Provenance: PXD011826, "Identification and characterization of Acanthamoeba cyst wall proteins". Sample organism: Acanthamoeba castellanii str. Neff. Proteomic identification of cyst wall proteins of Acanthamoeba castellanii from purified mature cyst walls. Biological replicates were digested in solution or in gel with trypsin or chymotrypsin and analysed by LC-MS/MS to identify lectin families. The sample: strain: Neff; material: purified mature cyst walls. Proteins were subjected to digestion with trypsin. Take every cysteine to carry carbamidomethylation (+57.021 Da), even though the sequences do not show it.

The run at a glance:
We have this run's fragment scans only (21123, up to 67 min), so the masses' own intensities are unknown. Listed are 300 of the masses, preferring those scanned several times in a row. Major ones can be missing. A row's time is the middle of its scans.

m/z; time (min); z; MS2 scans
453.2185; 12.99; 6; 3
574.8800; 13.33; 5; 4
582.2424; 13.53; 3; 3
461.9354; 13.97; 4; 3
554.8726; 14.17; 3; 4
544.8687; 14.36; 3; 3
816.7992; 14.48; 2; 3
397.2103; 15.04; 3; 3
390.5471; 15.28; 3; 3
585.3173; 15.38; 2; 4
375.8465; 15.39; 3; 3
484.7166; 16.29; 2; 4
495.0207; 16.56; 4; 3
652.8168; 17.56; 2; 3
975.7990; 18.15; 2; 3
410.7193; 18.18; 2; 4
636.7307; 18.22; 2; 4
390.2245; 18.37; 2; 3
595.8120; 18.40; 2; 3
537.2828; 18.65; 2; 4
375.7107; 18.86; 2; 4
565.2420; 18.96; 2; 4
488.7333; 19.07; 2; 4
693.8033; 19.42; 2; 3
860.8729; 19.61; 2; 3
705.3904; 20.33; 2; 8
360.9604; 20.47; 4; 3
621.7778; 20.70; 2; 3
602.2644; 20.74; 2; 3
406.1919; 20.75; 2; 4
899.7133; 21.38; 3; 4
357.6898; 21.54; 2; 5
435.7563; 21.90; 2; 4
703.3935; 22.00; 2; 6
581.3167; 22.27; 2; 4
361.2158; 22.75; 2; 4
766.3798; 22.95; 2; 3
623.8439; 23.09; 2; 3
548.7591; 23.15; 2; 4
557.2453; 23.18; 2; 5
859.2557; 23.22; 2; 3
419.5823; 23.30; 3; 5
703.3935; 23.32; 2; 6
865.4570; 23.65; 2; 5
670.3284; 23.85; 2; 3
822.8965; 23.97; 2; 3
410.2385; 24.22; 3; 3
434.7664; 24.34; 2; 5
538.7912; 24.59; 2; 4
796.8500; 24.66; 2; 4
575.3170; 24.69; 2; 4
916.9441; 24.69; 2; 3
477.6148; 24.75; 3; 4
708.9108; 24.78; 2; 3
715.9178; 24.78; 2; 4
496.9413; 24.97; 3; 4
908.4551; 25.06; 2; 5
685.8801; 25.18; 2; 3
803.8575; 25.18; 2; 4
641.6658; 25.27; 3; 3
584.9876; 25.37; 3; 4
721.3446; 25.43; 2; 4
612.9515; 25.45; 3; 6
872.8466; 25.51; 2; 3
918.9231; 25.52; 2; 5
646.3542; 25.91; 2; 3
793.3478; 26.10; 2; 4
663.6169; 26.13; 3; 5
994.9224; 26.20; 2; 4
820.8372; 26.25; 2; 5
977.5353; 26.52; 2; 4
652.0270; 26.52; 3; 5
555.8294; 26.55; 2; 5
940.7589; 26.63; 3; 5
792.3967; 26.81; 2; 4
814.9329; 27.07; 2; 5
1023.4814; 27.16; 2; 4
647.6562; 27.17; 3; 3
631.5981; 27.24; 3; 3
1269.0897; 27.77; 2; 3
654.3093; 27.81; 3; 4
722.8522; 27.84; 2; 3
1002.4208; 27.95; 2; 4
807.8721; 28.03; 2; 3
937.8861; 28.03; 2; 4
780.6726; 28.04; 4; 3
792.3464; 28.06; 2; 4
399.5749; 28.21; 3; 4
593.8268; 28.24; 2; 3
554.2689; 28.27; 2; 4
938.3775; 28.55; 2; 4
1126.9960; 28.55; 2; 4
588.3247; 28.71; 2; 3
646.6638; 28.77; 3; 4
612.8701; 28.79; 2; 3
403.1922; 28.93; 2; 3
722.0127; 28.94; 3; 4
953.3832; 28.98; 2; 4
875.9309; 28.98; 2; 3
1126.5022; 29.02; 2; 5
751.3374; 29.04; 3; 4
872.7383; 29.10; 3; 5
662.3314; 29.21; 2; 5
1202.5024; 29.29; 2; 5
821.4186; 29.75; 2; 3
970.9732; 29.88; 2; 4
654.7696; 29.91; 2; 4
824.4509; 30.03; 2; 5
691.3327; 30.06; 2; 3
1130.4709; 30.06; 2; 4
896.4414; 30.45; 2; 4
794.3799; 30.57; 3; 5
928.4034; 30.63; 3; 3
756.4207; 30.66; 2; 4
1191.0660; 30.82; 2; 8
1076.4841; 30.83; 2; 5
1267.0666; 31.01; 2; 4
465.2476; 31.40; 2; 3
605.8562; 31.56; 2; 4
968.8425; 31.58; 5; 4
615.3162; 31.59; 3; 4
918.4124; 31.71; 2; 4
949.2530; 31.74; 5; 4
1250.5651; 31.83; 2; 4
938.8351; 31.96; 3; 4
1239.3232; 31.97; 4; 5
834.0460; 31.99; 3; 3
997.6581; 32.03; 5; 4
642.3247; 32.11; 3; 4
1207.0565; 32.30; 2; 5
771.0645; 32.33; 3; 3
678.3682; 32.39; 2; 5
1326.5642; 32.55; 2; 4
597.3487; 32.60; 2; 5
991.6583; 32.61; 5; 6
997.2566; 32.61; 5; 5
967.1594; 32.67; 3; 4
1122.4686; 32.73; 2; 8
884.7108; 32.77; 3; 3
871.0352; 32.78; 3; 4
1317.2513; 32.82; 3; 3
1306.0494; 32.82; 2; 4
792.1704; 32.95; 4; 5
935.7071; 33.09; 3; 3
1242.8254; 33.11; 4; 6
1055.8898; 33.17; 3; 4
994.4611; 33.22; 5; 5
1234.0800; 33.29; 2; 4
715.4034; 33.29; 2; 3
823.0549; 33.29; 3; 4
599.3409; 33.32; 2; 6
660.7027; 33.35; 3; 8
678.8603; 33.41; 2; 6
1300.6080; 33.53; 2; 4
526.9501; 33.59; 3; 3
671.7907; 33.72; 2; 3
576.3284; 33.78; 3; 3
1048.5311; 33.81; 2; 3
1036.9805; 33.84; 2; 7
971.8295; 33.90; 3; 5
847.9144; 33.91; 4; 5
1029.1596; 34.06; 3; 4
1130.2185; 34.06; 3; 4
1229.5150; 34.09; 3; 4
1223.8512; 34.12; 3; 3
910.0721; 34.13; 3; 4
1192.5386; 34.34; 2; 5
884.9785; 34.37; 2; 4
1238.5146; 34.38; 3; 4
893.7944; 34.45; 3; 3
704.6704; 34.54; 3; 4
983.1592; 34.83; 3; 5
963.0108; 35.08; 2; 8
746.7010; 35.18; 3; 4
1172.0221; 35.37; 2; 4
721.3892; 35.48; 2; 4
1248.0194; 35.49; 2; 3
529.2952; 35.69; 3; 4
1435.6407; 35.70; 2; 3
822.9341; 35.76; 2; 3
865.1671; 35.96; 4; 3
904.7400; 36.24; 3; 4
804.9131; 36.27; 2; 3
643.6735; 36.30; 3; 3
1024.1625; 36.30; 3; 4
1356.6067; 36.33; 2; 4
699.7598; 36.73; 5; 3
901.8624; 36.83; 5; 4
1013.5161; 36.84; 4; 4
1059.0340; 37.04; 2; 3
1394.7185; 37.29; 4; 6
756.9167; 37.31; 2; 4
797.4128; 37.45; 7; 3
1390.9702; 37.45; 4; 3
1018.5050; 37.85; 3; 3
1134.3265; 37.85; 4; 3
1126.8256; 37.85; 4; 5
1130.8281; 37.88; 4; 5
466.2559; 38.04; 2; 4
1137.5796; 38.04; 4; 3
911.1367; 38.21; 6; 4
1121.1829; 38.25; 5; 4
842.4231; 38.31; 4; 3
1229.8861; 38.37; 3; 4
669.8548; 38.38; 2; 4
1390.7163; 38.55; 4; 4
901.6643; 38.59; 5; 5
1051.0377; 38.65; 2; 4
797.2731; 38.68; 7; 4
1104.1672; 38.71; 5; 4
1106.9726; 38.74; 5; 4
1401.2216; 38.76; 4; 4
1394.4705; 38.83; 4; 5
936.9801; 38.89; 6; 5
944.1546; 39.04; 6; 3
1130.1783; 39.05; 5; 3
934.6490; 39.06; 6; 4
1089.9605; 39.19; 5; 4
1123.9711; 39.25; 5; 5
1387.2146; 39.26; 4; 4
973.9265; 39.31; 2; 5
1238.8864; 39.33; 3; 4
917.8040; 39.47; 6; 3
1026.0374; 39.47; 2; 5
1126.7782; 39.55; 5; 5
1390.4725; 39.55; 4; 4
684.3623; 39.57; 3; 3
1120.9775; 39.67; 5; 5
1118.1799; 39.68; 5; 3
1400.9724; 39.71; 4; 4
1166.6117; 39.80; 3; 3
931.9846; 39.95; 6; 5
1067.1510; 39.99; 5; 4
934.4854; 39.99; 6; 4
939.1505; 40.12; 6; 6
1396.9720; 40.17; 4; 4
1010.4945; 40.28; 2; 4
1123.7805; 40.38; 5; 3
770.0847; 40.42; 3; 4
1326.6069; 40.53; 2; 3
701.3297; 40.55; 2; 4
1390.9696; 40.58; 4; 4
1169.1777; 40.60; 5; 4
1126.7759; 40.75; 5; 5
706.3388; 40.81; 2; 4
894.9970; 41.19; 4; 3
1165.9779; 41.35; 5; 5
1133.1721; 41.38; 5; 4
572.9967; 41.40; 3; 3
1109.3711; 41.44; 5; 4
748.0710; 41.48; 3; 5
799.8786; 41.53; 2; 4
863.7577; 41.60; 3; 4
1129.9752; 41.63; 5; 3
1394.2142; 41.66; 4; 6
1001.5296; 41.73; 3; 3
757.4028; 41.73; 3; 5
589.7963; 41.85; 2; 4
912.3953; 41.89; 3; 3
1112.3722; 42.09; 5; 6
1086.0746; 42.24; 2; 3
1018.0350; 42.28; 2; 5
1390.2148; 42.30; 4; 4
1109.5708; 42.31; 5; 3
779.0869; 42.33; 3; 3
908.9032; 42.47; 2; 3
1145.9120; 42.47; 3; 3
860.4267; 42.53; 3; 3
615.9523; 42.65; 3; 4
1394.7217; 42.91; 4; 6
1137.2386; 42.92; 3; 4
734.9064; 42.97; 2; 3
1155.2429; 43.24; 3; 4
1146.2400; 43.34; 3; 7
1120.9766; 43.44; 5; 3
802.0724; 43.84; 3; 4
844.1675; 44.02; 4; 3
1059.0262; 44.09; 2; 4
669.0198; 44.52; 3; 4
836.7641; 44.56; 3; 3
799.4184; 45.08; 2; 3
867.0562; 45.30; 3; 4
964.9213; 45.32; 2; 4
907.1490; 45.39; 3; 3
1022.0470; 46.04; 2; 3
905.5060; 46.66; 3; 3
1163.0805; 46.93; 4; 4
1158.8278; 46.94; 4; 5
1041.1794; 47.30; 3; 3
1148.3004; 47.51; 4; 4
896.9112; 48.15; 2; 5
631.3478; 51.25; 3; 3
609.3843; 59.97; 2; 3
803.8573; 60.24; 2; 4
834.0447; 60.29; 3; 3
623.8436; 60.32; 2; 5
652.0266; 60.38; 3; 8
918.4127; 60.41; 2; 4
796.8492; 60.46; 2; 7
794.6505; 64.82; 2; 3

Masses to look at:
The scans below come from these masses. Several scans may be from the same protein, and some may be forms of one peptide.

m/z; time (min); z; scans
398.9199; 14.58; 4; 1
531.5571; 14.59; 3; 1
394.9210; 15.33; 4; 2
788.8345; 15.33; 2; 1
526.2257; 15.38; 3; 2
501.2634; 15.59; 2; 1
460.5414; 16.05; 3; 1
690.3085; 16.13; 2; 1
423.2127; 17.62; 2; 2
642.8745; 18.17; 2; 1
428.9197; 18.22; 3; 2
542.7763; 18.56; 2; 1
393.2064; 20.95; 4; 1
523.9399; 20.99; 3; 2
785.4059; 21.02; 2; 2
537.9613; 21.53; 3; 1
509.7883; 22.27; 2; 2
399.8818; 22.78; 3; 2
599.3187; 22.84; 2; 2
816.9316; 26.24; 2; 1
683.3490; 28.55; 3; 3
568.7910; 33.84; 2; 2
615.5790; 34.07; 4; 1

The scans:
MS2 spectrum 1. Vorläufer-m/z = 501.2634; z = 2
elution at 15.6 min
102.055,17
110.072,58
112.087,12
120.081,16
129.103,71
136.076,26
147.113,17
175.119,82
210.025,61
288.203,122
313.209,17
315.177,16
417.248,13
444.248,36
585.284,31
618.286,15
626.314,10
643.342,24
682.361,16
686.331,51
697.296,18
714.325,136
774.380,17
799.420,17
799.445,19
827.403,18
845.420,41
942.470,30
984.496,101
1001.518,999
Peptide matches:
  RAMPEEIR, high
Source protein: Cyst specific protein CSP 21, putative (ACA1_075240, L8HFK9)
Annotation:
E immonium: 102.055
R-NH3 immonium: 112.087
y1: 175.119
y2: 288.203
y3: 417.248
b5: 585.284
y5-NH3: 626.314
y5: 643.342
a6: 686.331
b6-NH3: 697.296
b6: 714.325
y6: 774.380
a7: 799.420
b7: 827.403
y7: 845.420
precursor: 1001.518

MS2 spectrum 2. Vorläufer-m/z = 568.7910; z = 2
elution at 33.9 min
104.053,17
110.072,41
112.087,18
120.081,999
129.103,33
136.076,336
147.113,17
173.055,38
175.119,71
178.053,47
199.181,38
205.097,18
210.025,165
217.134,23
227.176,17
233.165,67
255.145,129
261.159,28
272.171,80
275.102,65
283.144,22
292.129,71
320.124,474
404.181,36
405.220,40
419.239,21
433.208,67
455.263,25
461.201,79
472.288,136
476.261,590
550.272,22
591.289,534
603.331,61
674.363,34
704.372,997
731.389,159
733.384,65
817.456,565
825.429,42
Peptide matches:
  DGFILDGFPR, high
Source protein: Adenylate kinase (ACA1_391490, L8GQ47)
Annotation:
R-NH3 immonium: 112.087
F immonium: 120.081
b2: 173.055
y1: 175.119
int. IL-CO: 199.181
int. GF: 205.097
int. IL: 227.176
int. FI-CO: 233.165
y2-NH3: 255.145
int. FI: 261.159
y2: 272.171
a3: 292.129
b3: 320.124
y3: 419.239
b4: 433.208
y4: 476.261
y5: 591.289
y6: 704.372
y7: 817.456

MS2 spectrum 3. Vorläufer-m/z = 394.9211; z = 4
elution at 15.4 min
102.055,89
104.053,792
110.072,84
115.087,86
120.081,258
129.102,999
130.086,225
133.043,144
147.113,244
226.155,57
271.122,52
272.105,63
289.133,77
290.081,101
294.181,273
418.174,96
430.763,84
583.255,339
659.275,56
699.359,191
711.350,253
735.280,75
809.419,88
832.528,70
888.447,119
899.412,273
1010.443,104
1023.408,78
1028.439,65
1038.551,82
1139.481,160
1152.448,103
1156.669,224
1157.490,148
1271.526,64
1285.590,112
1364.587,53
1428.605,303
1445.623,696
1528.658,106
Peptide matches:
  MCKEEGMKCEFK, high
Source protein: Cyst specific protein CSP 21, putative (ACA1_075240, L8HFK9)
Annotation:
E immonium: 102.055
M immonium: 104.053
F immonium: 120.081
y1-H2O: 129.102
y1-NH3: 130.086
C(cam) immonium: 133.043
y1: 147.113
int. CK: 289.133
int. CE: 290.081
y2: 294.181
int. CKE: 418.174
y4: 583.255
y5: 711.350
b6: 735.280
y7: 899.412
y8-H2O: 1010.443
y9-H2O: 1139.481
y9: 1157.490
y10: 1285.590
y11-NH3: 1428.605
y11: 1445.623

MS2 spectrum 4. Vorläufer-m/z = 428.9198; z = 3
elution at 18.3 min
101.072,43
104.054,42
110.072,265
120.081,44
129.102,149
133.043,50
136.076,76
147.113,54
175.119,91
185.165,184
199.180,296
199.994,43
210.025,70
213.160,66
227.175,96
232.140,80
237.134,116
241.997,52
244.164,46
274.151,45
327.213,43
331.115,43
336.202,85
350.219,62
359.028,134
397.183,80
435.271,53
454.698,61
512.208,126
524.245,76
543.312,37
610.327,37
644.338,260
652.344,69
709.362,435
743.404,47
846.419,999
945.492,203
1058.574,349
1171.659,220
Peptide matches:
  LLLVHGKYEGR, high
Source protein: Cyst specific protein CSP 21, putative (ACA1_075240, L8HFK9)
Annotation:
H immonium: 110.072
Y immonium: 136.076
y1: 175.119
int. LV-CO: 185.165
a2: 199.180
int. LV: 213.160
b2: 227.175
y2: 232.140
int. VH: 237.134
int. LVH: 350.219
y4: 524.245
y5: 652.344
y6: 709.362
y7: 846.419
y8: 945.492
y9: 1058.574
y10: 1171.659

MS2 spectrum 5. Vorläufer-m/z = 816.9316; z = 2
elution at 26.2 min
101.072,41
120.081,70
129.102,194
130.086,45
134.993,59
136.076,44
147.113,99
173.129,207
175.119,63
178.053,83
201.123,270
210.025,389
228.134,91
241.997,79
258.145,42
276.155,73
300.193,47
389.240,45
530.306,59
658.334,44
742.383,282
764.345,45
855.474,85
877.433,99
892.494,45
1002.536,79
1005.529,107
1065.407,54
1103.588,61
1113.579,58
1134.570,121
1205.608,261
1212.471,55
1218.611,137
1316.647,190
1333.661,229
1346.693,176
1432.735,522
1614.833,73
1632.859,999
Peptide matches:
  TVVQAEKLDEMLEK, high
Source protein: Adenylate kinase (ACA1_391490, L8GQ47)
Annotation:
Q immonium: 101.072
y1-H2O: 129.102
y1-NH3: 130.086
y1: 147.113
a2: 173.129
b2: 201.123
int. VQ: 228.134
y2-H2O: 258.145
y2: 276.155
b3: 300.193
y3: 389.240
y11-H2O^2: 658.334
y6: 764.345
y7: 877.433
y8: 1005.529
b10: 1113.579
y9: 1134.570
y10: 1205.608
y11-NH3: 1316.647
y11: 1333.661
y12: 1432.735
precursor: 1632.859

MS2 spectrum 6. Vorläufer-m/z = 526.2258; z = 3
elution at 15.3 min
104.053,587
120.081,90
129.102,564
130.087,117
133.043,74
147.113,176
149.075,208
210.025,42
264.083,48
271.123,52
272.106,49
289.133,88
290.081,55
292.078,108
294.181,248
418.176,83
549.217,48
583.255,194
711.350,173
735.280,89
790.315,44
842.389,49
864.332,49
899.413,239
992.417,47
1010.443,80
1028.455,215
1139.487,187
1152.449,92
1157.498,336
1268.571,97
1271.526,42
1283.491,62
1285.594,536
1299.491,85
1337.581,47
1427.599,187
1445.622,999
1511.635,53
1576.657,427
Same neutral mass as scan 3, in a different charge state and at about the same time. Shared peaks include scan 3's y1, y2, y4, y5, y7, y9, y10 and y11.
Peptide matches:
  MCKEEGMKCEFK, high
Source protein: Cyst specific protein CSP 21, putative (ACA1_075240, L8HFK9)
Annotation:
M immonium: 104.053
F immonium: 120.081
y1-H2O: 129.102
y1-NH3: 130.087
C(cam) immonium: 133.043
y1: 147.113
a2: 264.083
int. CK: 289.133
int. CE: 290.081
b2: 292.078
y2: 294.181
int. CKE: 418.176
b4: 549.217
y4: 583.255
y5: 711.350
b6: 735.280
y6: 842.389
y7: 899.413
y8-H2O: 1010.443
y8: 1028.455
y9-H2O: 1139.487
y9: 1157.498
y10-NH3: 1268.571
b10: 1283.491
y10: 1285.594
y11: 1445.622
precursor: 1576.657

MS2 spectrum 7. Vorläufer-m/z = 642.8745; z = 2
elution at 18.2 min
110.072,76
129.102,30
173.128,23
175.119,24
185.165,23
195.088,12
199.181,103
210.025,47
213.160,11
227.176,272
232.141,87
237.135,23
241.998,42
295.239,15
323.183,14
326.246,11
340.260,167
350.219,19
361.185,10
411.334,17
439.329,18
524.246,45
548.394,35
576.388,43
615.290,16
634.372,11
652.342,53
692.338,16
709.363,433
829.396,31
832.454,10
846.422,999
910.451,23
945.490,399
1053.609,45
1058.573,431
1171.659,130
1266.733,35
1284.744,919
Same neutral mass as scan 4, in a different charge state and at about the same time. Recurring here: that scan's y2, y4, y5, y6, y7, y8, y9 and y10.
Peptide matches:
  LLLVHGKYEGR, high
Source protein: Cyst specific protein CSP 21, putative (ACA1_075240, L8HFK9)
Annotation:
H immonium: 110.072
y1: 175.119
int. LV-CO: 185.165
int. HG: 195.088
a2: 199.181
int. LV: 213.160
b2: 227.176
y2: 232.141
int. VH: 237.135
int. HGK: 323.183
int. LLV: 326.246
b3: 340.260
int. LVH: 350.219
y3: 361.185
a4: 411.334
b4: 439.329
y4: 524.246
a5: 548.394
b5: 576.388
y5: 652.342
y6-NH3: 692.338
y6: 709.363
y7-NH3: 829.396
y7: 846.422
y8: 945.490
b9: 1053.609
y9: 1058.573
y10: 1171.659
precursor: 1284.744

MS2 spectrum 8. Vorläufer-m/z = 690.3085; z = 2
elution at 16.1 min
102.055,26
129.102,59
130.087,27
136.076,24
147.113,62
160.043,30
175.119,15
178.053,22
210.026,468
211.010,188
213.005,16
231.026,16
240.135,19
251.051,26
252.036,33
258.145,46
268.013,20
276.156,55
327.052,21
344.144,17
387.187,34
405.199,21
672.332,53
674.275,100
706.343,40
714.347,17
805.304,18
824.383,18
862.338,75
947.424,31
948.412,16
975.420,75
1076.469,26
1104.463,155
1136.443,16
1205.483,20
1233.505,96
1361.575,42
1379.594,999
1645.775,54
Peptide matches:
  SRGEEDMGLEEK, high
Source protein: Cyst specific protein CSP 21, putative (ACA1_075240, L8HFK9)
Annotation:
E immonium: 102.055
y1-H2O: 129.102
y1-NH3: 130.087
y1: 147.113
y2-H2O: 258.145
y2: 276.156
y3-H2O: 387.187
y3: 405.199
b6: 674.275
y6: 706.343
b8: 862.338
a9: 947.424
b9: 975.420
a10: 1076.469
b10: 1104.463
b11: 1233.505

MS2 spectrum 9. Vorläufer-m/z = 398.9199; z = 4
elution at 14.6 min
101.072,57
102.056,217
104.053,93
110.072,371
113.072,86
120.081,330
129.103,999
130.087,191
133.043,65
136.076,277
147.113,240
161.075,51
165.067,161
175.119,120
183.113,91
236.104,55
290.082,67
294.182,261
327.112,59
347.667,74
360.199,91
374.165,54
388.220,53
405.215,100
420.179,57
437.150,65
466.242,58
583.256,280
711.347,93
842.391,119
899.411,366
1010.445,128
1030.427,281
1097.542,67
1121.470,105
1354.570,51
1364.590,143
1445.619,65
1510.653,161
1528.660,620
Compared with scan 6, this peptide measures about 15.99 Da heavier. Recurring here: that scan's y1, y2, y4, y5, y6, y7 and y11.
Peptide matches:
  M[Oxidation]CKEEGMKCEFK, high
Source protein: Cyst specific protein CSP 21, putative (ACA1_075240, L8HFK9)
Annotation:
E immonium: 102.056
M immonium: 104.053
F immonium: 120.081
y1-H2O: 129.103
y1-NH3: 130.087
C(cam) immonium: 133.043
y1: 147.113
y2: 294.182
y5-NH3^2: 347.667
y3-H2O: 405.215
int. CEF: 437.150
y4: 583.256
y5: 711.347
y6: 842.391
y7: 899.411
y8-H2O: 1010.445
y11: 1445.619

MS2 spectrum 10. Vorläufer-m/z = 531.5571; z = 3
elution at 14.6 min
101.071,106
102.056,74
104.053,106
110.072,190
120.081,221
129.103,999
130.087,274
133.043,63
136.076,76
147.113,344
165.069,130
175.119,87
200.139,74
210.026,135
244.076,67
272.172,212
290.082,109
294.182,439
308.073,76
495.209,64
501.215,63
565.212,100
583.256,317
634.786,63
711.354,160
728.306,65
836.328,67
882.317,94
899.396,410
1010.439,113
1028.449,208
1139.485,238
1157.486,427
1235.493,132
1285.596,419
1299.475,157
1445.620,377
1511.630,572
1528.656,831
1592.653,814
Same neutral mass as scan 9, in a different charge state and at about the same time. Shared peaks include that scan's y1, y2, y4, y5 and y11.
Peptide matches:
  M[Oxidation]CKEEGMKCEFK, high
Source protein: Cyst specific protein CSP 21, putative (ACA1_075240, L8HFK9)
Annotation:
E immonium: 102.056
M immonium: 104.053
F immonium: 120.081
y1-H2O: 129.103
y1-NH3: 130.087
C(cam) immonium: 133.043
y1: 147.113
b2-CH4SO: 244.076
int. CE: 290.082
y2: 294.182
b2: 308.073
b4-CH4SO: 501.215
b4: 565.212
y4: 583.256
y10-NH3^2: 634.786
y5: 711.354
b7: 882.317
y8-H2O: 1010.439
y8: 1028.449
y9-H2O: 1139.485
y9: 1157.486
b10-CH4SO: 1235.493
y10: 1285.596
b10: 1299.475
y11: 1445.620
precursor: 1592.653

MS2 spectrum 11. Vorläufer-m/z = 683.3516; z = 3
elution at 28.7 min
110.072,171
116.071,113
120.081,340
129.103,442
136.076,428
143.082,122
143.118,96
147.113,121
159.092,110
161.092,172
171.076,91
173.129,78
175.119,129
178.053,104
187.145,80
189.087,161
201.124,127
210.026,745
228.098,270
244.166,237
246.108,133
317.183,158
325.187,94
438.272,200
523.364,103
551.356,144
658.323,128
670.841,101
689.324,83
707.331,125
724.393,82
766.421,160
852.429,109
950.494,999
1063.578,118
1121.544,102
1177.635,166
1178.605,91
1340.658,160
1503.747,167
Peptide matches: no peptide assigned

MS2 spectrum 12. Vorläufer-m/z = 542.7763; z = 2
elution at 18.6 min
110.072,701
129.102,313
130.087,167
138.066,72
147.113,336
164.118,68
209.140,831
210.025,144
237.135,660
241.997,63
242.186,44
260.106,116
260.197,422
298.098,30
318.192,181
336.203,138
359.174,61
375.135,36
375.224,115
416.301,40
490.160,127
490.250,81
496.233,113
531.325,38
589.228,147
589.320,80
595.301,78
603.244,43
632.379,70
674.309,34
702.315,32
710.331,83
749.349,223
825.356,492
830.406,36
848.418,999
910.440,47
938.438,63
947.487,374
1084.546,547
Peptide matches:
  HVVCVDDLK, high
Source protein: Cyst specific protein CSP 21, putative (ACA1_075240, L8HFK9)
Annotation:
H immonium: 110.072
y1-H2O: 129.102
y1-NH3: 130.087
y1: 147.113
a2: 209.140
b2: 237.135
y2-H2O: 242.186
int. VC: 260.106
y2: 260.197
b3-H2O: 318.192
b3: 336.203
int. VVC: 359.174
int. CVD: 375.135
y3: 375.224
int. CVDD: 490.160
y4: 490.250
b4: 496.233
y5: 589.320
b5: 595.301
b6: 710.331
y6: 749.349
b7: 825.356
y7-H2O: 830.406
y7: 848.418
a8: 910.440
b8: 938.438
y8: 947.487
precursor: 1084.546

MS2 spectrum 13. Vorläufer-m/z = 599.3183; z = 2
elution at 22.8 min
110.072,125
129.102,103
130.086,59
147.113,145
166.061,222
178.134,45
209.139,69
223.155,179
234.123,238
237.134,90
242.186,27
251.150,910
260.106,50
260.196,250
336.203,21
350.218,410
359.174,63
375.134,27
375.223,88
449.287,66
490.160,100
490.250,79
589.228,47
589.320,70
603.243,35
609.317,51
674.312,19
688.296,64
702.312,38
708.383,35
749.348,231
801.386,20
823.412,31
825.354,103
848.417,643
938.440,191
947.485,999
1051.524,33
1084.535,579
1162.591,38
Against scan 12, the neutral mass is about 113.08 Da heavier. Shared peaks include scan 12's y1, y2, y3, y4, y5, y6, y7 and y8. Shifted by that mass: that scan's b2 to 350.218 (b3 here), b3 to 449.287 (b4 here), b4 to 609.317 (b5 here), b5 to 708.383 (b6 here), b6 to 823.412 (b7 here).
Peptide matches:
  LHVVCVDDLK, high
Source protein: Cyst specific protein CSP 21, putative (ACA1_075240, L8HFK9)
Annotation:
H immonium: 110.072
y1-H2O: 129.102
y1-NH3: 130.086
y1: 147.113
int. HV-CO: 209.139
a2: 223.155
int. HV: 237.134
y2-H2O: 242.186
b2: 251.150
int. VC: 260.106
y2: 260.196
int. HVV: 336.203
b3: 350.218
int. VVC: 359.174
int. CVD: 375.134
y3: 375.223
b4: 449.287
int. CVDD: 490.160
y4: 490.250
y5: 589.320
b5: 609.317
b6: 708.383
y6: 749.348
b7: 823.412
y7: 848.417
b8: 938.440
y8: 947.485
b9: 1051.524
y9: 1084.535

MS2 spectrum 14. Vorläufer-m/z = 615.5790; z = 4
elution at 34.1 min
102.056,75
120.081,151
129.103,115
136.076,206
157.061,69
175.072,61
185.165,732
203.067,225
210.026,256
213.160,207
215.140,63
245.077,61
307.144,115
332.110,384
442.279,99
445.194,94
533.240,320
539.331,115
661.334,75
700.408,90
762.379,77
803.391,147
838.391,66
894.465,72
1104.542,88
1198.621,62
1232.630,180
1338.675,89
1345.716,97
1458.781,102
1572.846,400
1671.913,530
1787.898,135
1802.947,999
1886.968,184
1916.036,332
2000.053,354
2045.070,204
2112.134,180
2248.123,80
Peptide matches:
  LVSDEIMVNLIKDNLTKPECK, high
Source protein: Adenylate kinase (ACA1_391490, L8GQ47)
Annotation:
E immonium: 102.056
y1-H2O: 129.103
int. SD-CO: 175.072
a2: 185.165
int. SD: 203.067
b2: 213.160
int. LT: 215.140
int. DE: 245.077
y2: 307.144
int. SDE: 332.110
int. SDEI: 445.194
y4: 533.240
y5: 661.334
y6: 762.379
y9: 1104.542
y10: 1232.630
y11: 1345.716
y13: 1572.846
y14: 1671.913
y15: 1802.947
y16: 1916.036
y17: 2045.070

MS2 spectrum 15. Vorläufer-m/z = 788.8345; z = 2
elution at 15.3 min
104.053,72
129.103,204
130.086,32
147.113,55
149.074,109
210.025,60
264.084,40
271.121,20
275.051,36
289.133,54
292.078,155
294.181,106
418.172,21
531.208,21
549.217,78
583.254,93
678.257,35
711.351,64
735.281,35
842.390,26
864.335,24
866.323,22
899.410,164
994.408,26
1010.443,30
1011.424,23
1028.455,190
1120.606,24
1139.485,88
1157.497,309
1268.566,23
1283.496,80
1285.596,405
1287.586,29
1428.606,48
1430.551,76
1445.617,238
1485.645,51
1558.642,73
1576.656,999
Same neutral mass as scan 3, in a different charge state and at about the same time. Shared peaks include scan 3's y1, y2, y4, y5, y7, y9, y10 and y11.
Peptide matches:
  MCKEEGMKCEFK, high
Source protein: Cyst specific protein CSP 21, putative (ACA1_075240, L8HFK9)
Annotation:
M immonium: 104.053
y1-H2O: 129.103
y1-NH3: 130.086
y1: 147.113
a2: 264.084
int. CK: 289.133
b2: 292.078
y2: 294.181
b4-H2O: 531.208
b4: 549.217
y4: 583.254
b5: 678.257
y5: 711.351
b6: 735.281
y6: 842.390
b7: 866.323
y7: 899.410
b8: 994.408
y8-H2O: 1010.443
y8-NH3: 1011.424
y8: 1028.455
y9-H2O: 1139.485
y9: 1157.497
y10-NH3: 1268.566
b10: 1283.496
y10: 1285.596
y11-NH3: 1428.606
b11: 1430.551
y11: 1445.617
precursor: 1576.656

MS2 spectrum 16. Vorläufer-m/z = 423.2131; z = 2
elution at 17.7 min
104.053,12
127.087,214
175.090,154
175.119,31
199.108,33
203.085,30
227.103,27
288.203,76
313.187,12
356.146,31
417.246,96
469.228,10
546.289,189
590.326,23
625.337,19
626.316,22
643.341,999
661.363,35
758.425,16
Compared with scan 1, the neutral mass is about 156.10 Da lighter. Shared peaks include scan 1's y1, y2, y3 and y5.
Peptide matches:
  AMPEEIR, high
Source protein: Cyst specific protein CSP 21, putative (ACA1_075240, L8HFK9)
Annotation:
M immonium: 104.053
a2: 175.090
y1: 175.119
int. PE-CO: 199.108
b2: 203.085
int. PE: 227.103
y2: 288.203
int. PEE: 356.146
y3: 417.246
int. PEEI: 469.228
y4: 546.289
y5-H2O: 625.337
y5-NH3: 626.316
y5: 643.341

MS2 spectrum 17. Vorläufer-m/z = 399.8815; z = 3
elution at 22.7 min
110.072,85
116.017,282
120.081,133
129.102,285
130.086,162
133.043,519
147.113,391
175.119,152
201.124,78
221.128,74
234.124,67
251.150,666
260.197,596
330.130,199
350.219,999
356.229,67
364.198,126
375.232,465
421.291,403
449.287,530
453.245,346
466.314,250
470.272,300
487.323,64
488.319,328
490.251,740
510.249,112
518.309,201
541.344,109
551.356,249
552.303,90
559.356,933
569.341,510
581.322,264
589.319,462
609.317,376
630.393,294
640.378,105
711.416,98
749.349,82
The same neutral mass as scan 13, at another charge and at about the same time. Shared peaks include scan 13's b3, b4, b5, y1, y2, y4, y5 and y6.
Peptide matches:
  LHVVCVDDLK, high
Source protein: Cyst specific protein CSP 21, putative (ACA1_075240, L8HFK9)
Annotation:
H immonium: 110.072
y1-H2O: 129.102
y1-NH3: 130.086
C(cam) immonium: 133.043
y1: 147.113
b2: 251.150
y2: 260.197
int. VDD: 330.130
b3: 350.219
a4: 421.291
b4: 449.287
y4: 490.251
a5: 581.322
y5: 589.319
b5: 609.317
y6: 749.349
Likely also present: KGVANVAAISLR/3 at m/z 400.25, with y1 175.119, b4 356.229, y3 375.232, b5 470.272, y4 488.319, y5 559.356, b6 569.341, y6 630.393, b7 640.378, b8 711.416

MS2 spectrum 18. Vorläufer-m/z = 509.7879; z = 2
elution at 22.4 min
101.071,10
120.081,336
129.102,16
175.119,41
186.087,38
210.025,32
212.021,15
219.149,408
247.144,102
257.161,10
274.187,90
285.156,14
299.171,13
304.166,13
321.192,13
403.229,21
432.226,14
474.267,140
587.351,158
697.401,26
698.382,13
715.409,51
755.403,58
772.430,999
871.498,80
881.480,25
Peptide matches:
  NAVFLNNVK, medium
Source protein: DUF974 domain containing protein (ACA1_062880, L8GWE1), if the peptide is right
Annotation:
F immonium: 120.081
y1-H2O: 129.102
b2: 186.087
a3: 257.161
b3: 285.156
b4: 432.226
y4: 474.267
y5: 587.351

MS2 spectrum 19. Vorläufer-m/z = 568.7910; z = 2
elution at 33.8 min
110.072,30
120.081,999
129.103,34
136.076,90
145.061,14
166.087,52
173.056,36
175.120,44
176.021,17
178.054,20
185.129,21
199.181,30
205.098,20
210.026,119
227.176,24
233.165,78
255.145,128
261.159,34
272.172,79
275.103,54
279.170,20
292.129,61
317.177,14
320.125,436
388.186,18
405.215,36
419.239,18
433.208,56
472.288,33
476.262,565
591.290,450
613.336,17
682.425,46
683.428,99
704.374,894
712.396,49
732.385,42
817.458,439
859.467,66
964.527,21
The same precursor as scan 2 and at about the same time. Recurring here: scan 2's b4, y1, y2, y3, y4, y5, y6 and y7.
Peptide matches:
  DGFILDGFPR, high
Source protein: Adenylate kinase (ACA1_391490, L8GQ47)
Annotation:
F immonium: 120.081
a2: 145.061
b2: 173.056
y1: 175.120
int. IL-CO: 199.181
int. GF: 205.098
int. IL: 227.176
int. FI-CO: 233.165
y2-NH3: 255.145
int. FI: 261.159
y2: 272.172
a3: 292.129
b3: 320.125
a4: 405.215
y3: 419.239
b4: 433.208
y4: 476.262
y5: 591.290
y6: 704.374
y7: 817.458
y8: 964.527

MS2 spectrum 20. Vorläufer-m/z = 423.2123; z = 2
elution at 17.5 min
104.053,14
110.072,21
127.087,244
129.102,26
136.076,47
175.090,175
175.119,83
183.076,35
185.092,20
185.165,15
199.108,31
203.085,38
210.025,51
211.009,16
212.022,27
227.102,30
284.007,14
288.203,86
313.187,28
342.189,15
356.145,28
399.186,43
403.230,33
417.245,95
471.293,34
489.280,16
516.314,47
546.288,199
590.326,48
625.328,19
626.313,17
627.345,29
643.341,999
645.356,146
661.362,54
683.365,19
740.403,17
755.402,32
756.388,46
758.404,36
The same precursor as scan 16 and at about the same time. Recurring here: scan 16's b2, y1, y2, y3, y4 and y5.
Peptide matches:
  AMPEEIR, high
Source protein: Cyst specific protein CSP 21, putative (ACA1_075240, L8HFK9)
Annotation:
M immonium: 104.053
a2: 175.090
y1: 175.119
int. PE-CO: 199.108
b2: 203.085
int. PE: 227.102
y2: 288.203
int. PEE: 356.145
y3: 417.245
y4: 546.288
y5-H2O: 625.328
y5-NH3: 626.313
y5: 643.341

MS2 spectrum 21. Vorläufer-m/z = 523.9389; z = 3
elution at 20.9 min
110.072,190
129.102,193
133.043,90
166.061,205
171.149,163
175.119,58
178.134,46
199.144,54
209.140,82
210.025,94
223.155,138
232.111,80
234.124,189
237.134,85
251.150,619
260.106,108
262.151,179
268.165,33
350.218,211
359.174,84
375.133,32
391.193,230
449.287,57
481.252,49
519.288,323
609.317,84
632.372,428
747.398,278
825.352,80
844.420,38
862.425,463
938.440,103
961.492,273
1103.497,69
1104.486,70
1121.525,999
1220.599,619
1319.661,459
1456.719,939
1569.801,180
Against scan 17, the neutral mass is about 372.17 Da heavier. Shared peaks include that scan's b2, b3, b4 and b5. Moved by the same mass: that scan's y1 to 519.288 (y4 here), y2 to 632.372 (y5 here), y4 to 862.425 (y7 here), y5 to 961.492 (y8 here), y6 to 1121.525 (y9 here).
Peptide matches:
  LHVVCVDDLKESR, high
Source protein: Cyst specific protein CSP 21, putative (ACA1_075240, L8HFK9)
Annotation:
H immonium: 110.072
C(cam) immonium: 133.043
int. VV-CO: 171.149
y1: 175.119
int. VV: 199.144
int. HV-CO: 209.140
a2: 223.155
int. VC-CO: 232.111
int. HV: 237.134
b2: 251.150
int. VC: 260.106
y2: 262.151
b3: 350.218
int. VVC: 359.174
int. CVD: 375.133
y3: 391.193
b4: 449.287
y8^2: 481.252
y4: 519.288
b5: 609.317
y5: 632.372
y6: 747.398
y7-H2O: 844.420
y7: 862.425
b8: 938.440
y8: 961.492
y9: 1121.525
y10: 1220.599
y11: 1319.661
y12: 1456.719
precursor: 1569.801

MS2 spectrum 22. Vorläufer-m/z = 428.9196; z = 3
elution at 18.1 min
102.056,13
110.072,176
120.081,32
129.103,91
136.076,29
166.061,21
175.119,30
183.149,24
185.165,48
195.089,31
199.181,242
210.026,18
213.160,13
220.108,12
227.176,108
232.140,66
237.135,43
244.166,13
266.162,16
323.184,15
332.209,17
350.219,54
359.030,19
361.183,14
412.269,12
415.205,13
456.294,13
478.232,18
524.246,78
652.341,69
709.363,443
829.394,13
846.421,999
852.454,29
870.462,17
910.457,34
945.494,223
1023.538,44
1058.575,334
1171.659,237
Same precursor as scan 4 and at about the same time. Recurring here: scan 4's y2, y4, y5, y6, y7, y8, y9 and y10.
Peptide matches:
  LLLVHGKYEGR, high
Source protein: Cyst specific protein CSP 21, putative (ACA1_075240, L8HFK9)
Annotation:
E immonium: 102.056
H immonium: 110.072
Y immonium: 136.076
y1: 175.119
int. LV-CO: 185.165
int. HG: 195.089
a2: 199.181
int. LV: 213.160
b2: 227.176
y2: 232.140
int. VH: 237.135
int. HGK: 323.184
int. LVH: 350.219
y3: 361.183
y7-NH3^2: 415.205
int. GKYE: 478.232
y4: 524.246
y5: 652.341
y6: 709.363
y7-NH3: 829.394
y7: 846.421
y8: 945.494
y9: 1058.575
y10: 1171.659

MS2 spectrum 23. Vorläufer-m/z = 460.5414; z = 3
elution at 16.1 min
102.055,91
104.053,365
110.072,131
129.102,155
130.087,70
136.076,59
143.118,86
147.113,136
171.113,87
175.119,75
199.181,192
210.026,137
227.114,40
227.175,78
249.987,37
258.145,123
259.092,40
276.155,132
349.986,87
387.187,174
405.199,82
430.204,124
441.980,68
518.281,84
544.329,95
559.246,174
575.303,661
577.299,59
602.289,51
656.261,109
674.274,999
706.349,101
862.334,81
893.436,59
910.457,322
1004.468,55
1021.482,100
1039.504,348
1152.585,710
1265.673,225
The same neutral mass as scan 8, at another charge and at about the same time. Shared peaks include that scan's b6, b8, y1, y2, y3 and y6.
Peptide matches:
  SRGEEDMGLEEK, high
Source protein: Cyst specific protein CSP 21, putative (ACA1_075240, L8HFK9)
Annotation:
E immonium: 102.055
M immonium: 104.053
y1-H2O: 129.102
y1-NH3: 130.087
int. GL-CO: 143.118
y1: 147.113
int. GL: 171.113
b2-NH3: 227.114
y2-H2O: 258.145
int. EE: 259.092
y2: 276.155
y3-H2O: 387.187
y3: 405.199
b4: 430.204
y4: 518.281
b5: 559.246
y5: 575.303
b6-H2O: 656.261
b6: 674.274
y6: 706.349
b8: 862.334

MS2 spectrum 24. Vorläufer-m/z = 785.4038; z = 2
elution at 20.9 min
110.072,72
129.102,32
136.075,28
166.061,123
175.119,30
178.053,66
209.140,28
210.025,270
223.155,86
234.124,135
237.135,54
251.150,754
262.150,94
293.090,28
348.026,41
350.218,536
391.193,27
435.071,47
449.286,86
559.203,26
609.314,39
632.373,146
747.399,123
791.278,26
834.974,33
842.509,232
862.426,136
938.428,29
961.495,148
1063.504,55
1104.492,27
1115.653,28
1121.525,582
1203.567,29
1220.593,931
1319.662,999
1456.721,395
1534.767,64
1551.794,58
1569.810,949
The same neutral mass as scan 21, in a different charge state and at about the same time. The peaks in common include that scan's y5, y6, y7, y8, y9, y10, y11 and y12.
Peptide matches:
  LHVVCVDDLKESR, high
Source protein: Cyst specific protein CSP 21, putative (ACA1_075240, L8HFK9)
Annotation:
H immonium: 110.072
y1: 175.119
int. HV-CO: 209.140
a2: 223.155
int. HV: 237.135
b2: 251.150
y2: 262.150
b3: 350.218
y3: 391.193
b4: 449.286
b5: 609.314
y5: 632.373
y6: 747.399
y7: 862.426
y8: 961.495
y9-NH3: 1104.492
y9: 1121.525
y10-NH3: 1203.567
y10: 1220.593
y11: 1319.662
y12: 1456.721
precursor: 1569.810

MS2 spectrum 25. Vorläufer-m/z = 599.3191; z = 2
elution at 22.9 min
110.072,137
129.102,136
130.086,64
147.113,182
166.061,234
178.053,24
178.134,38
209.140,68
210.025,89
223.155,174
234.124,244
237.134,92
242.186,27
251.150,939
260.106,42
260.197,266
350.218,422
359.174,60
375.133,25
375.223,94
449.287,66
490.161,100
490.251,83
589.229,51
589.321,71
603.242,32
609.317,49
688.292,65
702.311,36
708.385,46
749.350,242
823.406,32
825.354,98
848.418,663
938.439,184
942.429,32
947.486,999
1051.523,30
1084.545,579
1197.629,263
The same neutral mass as scan 17, in a different charge state and at about the same time. The peaks in common include that scan's b3, b4, b5, y1, y2, y4, y5 and y6.
Peptide matches:
  LHVVCVDDLK, high
Source protein: Cyst specific protein CSP 21, putative (ACA1_075240, L8HFK9)
Annotation:
H immonium: 110.072
y1-H2O: 129.102
y1-NH3: 130.086
y1: 147.113
int. HV-CO: 209.140
a2: 223.155
int. HV: 237.134
y2-H2O: 242.186
b2: 251.150
int. VC: 260.106
y2: 260.197
b3: 350.218
int. VVC: 359.174
int. CVD: 375.133
y3: 375.223
b4: 449.287
int. CVDD: 490.161
y4: 490.251
y5: 589.321
b5: 609.317
b6: 708.385
y6: 749.350
b7: 823.406
y7: 848.418
b8: 938.439
y8: 947.486
b9: 1051.523
y9: 1084.545
precursor: 1197.629

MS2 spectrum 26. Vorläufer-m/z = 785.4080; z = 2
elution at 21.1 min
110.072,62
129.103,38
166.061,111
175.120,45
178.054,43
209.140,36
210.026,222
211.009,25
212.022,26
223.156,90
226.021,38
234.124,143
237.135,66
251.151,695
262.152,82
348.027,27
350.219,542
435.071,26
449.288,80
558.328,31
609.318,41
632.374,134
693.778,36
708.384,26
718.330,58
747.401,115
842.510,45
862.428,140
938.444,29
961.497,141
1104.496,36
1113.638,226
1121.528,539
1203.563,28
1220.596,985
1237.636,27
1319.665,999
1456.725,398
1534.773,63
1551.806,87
The same neutral mass as scan 21, at another charge and at about the same time. The peaks in common include that scan's y5, y6, y7, y8, y9, y10, y11 and y12.
Peptide matches:
  LHVVCVDDLKESR, high
Source protein: Cyst specific protein CSP 21, putative (ACA1_075240, L8HFK9)
Annotation:
H immonium: 110.072
y1: 175.120
int. HV-CO: 209.140
a2: 223.156
int. HV: 237.135
b2: 251.151
y2: 262.152
b3: 350.219
b4: 449.288
b5: 609.318
y5: 632.374
b6: 708.384
y6: 747.401
y7: 862.428
b8: 938.444
y8: 961.497
y9-NH3: 1104.496
y9: 1121.528
y10-NH3: 1203.563
y10: 1220.596
y11: 1319.665
y12: 1456.725

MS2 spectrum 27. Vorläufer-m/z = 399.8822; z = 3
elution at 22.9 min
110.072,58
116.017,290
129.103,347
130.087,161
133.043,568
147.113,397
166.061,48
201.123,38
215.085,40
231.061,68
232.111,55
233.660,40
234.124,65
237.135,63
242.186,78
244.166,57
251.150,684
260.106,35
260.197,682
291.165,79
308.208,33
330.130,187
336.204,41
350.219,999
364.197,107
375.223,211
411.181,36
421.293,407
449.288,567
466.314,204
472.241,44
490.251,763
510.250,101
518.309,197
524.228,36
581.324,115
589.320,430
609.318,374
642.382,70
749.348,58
Same neutral mass as scan 25, at another charge and at about the same time. The peaks in common include scan 25's b4, b5, y1, y2, y3, y4, y5 and y6.
Peptide matches:
  LHVVCVDDLK, high
Source protein: Cyst specific protein CSP 21, putative (ACA1_075240, L8HFK9)
Annotation:
H immonium: 110.072
y1-H2O: 129.103
y1-NH3: 130.087
C(cam) immonium: 133.043
y1: 147.113
int. DD: 231.061
int. VC-CO: 232.111
int. HV: 237.135
y2-H2O: 242.186
b2: 251.150
int. VC: 260.106
y2: 260.197
int. VDD: 330.130
int. HVV: 336.204
b3: 350.219
y3: 375.223
a4: 421.293
b4: 449.288
y4-H2O: 472.241
y4: 490.251
a5: 581.324
y5: 589.320
b5: 609.318
y6: 749.348

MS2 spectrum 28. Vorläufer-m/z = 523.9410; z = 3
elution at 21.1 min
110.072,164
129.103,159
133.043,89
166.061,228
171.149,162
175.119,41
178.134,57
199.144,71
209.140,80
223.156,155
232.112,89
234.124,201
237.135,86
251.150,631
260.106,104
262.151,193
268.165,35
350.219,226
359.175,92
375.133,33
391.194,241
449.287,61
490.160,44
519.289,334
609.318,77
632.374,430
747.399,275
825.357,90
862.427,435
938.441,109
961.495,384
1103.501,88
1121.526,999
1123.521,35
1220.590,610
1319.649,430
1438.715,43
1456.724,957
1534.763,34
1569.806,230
The same neutral mass as scan 26, in a different charge state and at about the same time. Shared peaks include that scan's y2, y5, y6, y7, y8, y9, y10 and y12.
Peptide matches:
  LHVVCVDDLKESR, high
Source protein: Cyst specific protein CSP 21, putative (ACA1_075240, L8HFK9)
Annotation:
H immonium: 110.072
C(cam) immonium: 133.043
int. VV-CO: 171.149
y1: 175.119
int. VV: 199.144
int. HV-CO: 209.140
a2: 223.156
int. VC-CO: 232.112
int. HV: 237.135
b2: 251.150
int. VC: 260.106
y2: 262.151
b3: 350.219
int. VVC: 359.175
int. CVD: 375.133
y3: 391.194
b4: 449.287
int. CVDD: 490.160
y4: 519.289
b5: 609.318
y5: 632.374
y6: 747.399
y7: 862.427
b8: 938.441
y8: 961.495
y9: 1121.526
y10: 1220.590
y12-H2O: 1438.715
y12: 1456.724
precursor: 1569.806

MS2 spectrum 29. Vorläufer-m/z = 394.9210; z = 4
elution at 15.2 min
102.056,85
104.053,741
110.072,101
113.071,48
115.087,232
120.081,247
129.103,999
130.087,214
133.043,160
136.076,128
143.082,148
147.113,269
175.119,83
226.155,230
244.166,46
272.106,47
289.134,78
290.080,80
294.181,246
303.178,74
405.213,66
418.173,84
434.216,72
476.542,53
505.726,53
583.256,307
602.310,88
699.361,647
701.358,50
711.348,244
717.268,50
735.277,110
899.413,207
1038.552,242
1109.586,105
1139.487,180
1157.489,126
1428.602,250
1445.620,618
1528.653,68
The same precursor as scan 3 and at about the same time. Recurring here: that scan's b6, y1, y2, y4, y5, y7, y9 and y11.
Peptide matches:
  MCKEEGMKCEFK, high
Source protein: Cyst specific protein CSP 21, putative (ACA1_075240, L8HFK9)
Annotation:
E immonium: 102.056
M immonium: 104.053
F immonium: 120.081
y1-H2O: 129.103
y1-NH3: 130.087
C(cam) immonium: 133.043
y1: 147.113
int. CK: 289.134
int. CE: 290.080
y2: 294.181
y3-H2O: 405.213
int. CKE: 418.173
y8-H2O^2: 505.726
y4: 583.256
y5: 711.348
b6-H2O: 717.268
b6: 735.277
y7: 899.413
y9-H2O: 1139.487
y9: 1157.489
y11-NH3: 1428.602
y11: 1445.620

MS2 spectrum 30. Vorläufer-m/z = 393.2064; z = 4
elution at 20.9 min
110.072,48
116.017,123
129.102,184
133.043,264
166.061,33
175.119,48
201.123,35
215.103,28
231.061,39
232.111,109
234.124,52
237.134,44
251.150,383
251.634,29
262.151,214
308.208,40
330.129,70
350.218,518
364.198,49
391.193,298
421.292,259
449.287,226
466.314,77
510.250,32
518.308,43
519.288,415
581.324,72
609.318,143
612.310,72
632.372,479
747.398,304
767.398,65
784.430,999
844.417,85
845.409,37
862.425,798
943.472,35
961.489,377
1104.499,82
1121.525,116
Same neutral mass as scan 21, in a different charge state and at about the same time. The peaks in common include that scan's y2, y3, y4, y5, y6, y7, y8 and y9.
Peptide matches:
  LHVVCVDDLKESR, high
Source protein: Cyst specific protein CSP 21, putative (ACA1_075240, L8HFK9)
Annotation:
H immonium: 110.072
C(cam) immonium: 133.043
y1: 175.119
int. VD: 215.103
int. DD: 231.061
int. HV: 237.134
b2: 251.150
y4-NH3^2: 251.634
y2: 262.151
int. VDD: 330.129
b3: 350.218
y3: 391.193
a4: 421.292
b4: 449.287
y4: 519.288
a5: 581.324
b5: 609.318
y5: 632.372
y6: 747.398
y7-H2O: 844.417
y7: 862.425
y8: 961.489
y9-NH3: 1104.499
y9: 1121.525

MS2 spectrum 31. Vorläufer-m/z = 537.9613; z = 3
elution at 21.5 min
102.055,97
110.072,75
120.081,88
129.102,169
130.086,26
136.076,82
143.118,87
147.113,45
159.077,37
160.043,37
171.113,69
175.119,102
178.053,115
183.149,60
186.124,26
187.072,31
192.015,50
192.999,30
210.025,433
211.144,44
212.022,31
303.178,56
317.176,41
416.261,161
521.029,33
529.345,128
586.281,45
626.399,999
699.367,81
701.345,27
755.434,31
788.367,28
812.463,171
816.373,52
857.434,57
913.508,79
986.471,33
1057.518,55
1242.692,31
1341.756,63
Peptide matches:
  VAGKDDITGEPLIQR, high
Source protein: Adenylate kinase (ACA1_391490, L8GQ47)
Annotation:
E immonium: 102.055
a2: 143.118
int. TG: 159.077
b2: 171.113
y1: 175.119
int. PL-CO: 183.149
int. GK: 186.124
int. GE: 187.072
int. PL: 211.144
y2: 303.178
y3: 416.261
y4: 529.345
b6: 586.281
y5: 626.399
b7: 699.367
y6: 755.434
y7: 812.463
b9: 857.434
y8: 913.508
b10: 986.471

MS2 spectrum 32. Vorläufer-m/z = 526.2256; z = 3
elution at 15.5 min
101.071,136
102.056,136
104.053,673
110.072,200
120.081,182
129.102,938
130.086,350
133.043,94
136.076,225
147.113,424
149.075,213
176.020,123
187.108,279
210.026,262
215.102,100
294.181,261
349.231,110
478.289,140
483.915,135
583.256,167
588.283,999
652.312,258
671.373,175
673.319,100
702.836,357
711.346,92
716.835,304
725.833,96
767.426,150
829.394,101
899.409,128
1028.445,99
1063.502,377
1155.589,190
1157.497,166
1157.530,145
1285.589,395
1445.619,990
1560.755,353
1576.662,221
The same neutral mass as scan 29, at another charge and at about the same time. Recurring here: scan 29's y1, y2, y4, y5, y7, y9 and y11.
Peptide matches:
  MCKEEGMKCEFK, high
Source protein: Cyst specific protein CSP 21, putative (ACA1_075240, L8HFK9)
Annotation:
E immonium: 102.056
M immonium: 104.053
F immonium: 120.081
y1-H2O: 129.102
y1-NH3: 130.086
C(cam) immonium: 133.043
y1: 147.113
y2: 294.181
y4: 583.256
y5: 711.346
y7: 899.409
y8: 1028.445
y9: 1157.497
y10: 1285.589
y11: 1445.619
precursor: 1576.662

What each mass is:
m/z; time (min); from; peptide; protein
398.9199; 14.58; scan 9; M[Oxidation]CKEEGMKCEFK; Cyst specific protein CSP 21, putative (L8HFK9)
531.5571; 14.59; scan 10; M[Oxidation]CKEEGMKCEFK; Cyst specific protein CSP 21, putative (L8HFK9)
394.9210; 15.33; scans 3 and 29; MCKEEGMKCEFK; Cyst specific protein CSP 21, putative (L8HFK9)
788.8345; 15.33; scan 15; MCKEEGMKCEFK; Cyst specific protein CSP 21, putative (L8HFK9)
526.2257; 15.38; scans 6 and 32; MCKEEGMKCEFK; Cyst specific protein CSP 21, putative (L8HFK9)
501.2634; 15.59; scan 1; RAMPEEIR; Cyst specific protein CSP 21, putative (L8HFK9)
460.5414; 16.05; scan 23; SRGEEDMGLEEK; Cyst specific protein CSP 21, putative (L8HFK9)
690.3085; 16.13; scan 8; SRGEEDMGLEEK; Cyst specific protein CSP 21, putative (L8HFK9)
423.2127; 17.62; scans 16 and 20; AMPEEIR; Cyst specific protein CSP 21, putative (L8HFK9)
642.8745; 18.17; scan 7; LLLVHGKYEGR; Cyst specific protein CSP 21, putative (L8HFK9)
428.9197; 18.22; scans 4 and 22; LLLVHGKYEGR; Cyst specific protein CSP 21, putative (L8HFK9)
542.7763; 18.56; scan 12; HVVCVDDLK; Cyst specific protein CSP 21, putative (L8HFK9)
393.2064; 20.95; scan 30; LHVVCVDDLKESR; Cyst specific protein CSP 21, putative (L8HFK9)
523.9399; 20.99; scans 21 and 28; LHVVCVDDLKESR; Cyst specific protein CSP 21, putative (L8HFK9)
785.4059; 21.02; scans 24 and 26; LHVVCVDDLKESR; Cyst specific protein CSP 21, putative (L8HFK9)
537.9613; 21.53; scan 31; VAGKDDITGEPLIQR; Adenylate kinase (L8GQ47)
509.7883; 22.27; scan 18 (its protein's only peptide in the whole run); NAVFLNNVK (uncertain); DUF974 domain containing protein (L8GWE1), if the peptide is right (rests on one peptide)
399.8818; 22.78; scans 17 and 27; LHVVCVDDLK; Cyst specific protein CSP 21, putative (L8HFK9)
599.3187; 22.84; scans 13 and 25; LHVVCVDDLK; Cyst specific protein CSP 21, putative (L8HFK9)
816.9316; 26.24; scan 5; TVVQAEKLDEMLEK; Adenylate kinase (L8GQ47)
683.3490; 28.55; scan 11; not assigned; -
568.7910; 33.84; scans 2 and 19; DGFILDGFPR; Adenylate kinase (L8GQ47)
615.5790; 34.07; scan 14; LVSDEIMVNLIKDNLTKPECK; Adenylate kinase (L8GQ47)

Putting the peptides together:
- Scans 1, 3, 4, 6, 7, 8, 9, 10, 12, 13, 15, 16, 17, 20, 21, 22, 23, 24, 25, 26, 27, 28, 29, 30 and 32: 8 peptides of Cyst specific protein CSP 21, putative (ACA1_075240, L8HFK9). These scans cover residues 26-50, 66-76, 81-88 and 94-105 of its 175 residues.
- Scans 2, 5, 14, 19 and 31: 4 peptides of Adenylate kinase (ACA1_391490, L8GQ47). These scans cover residues 64-108 and 152-166 of its 222 residues.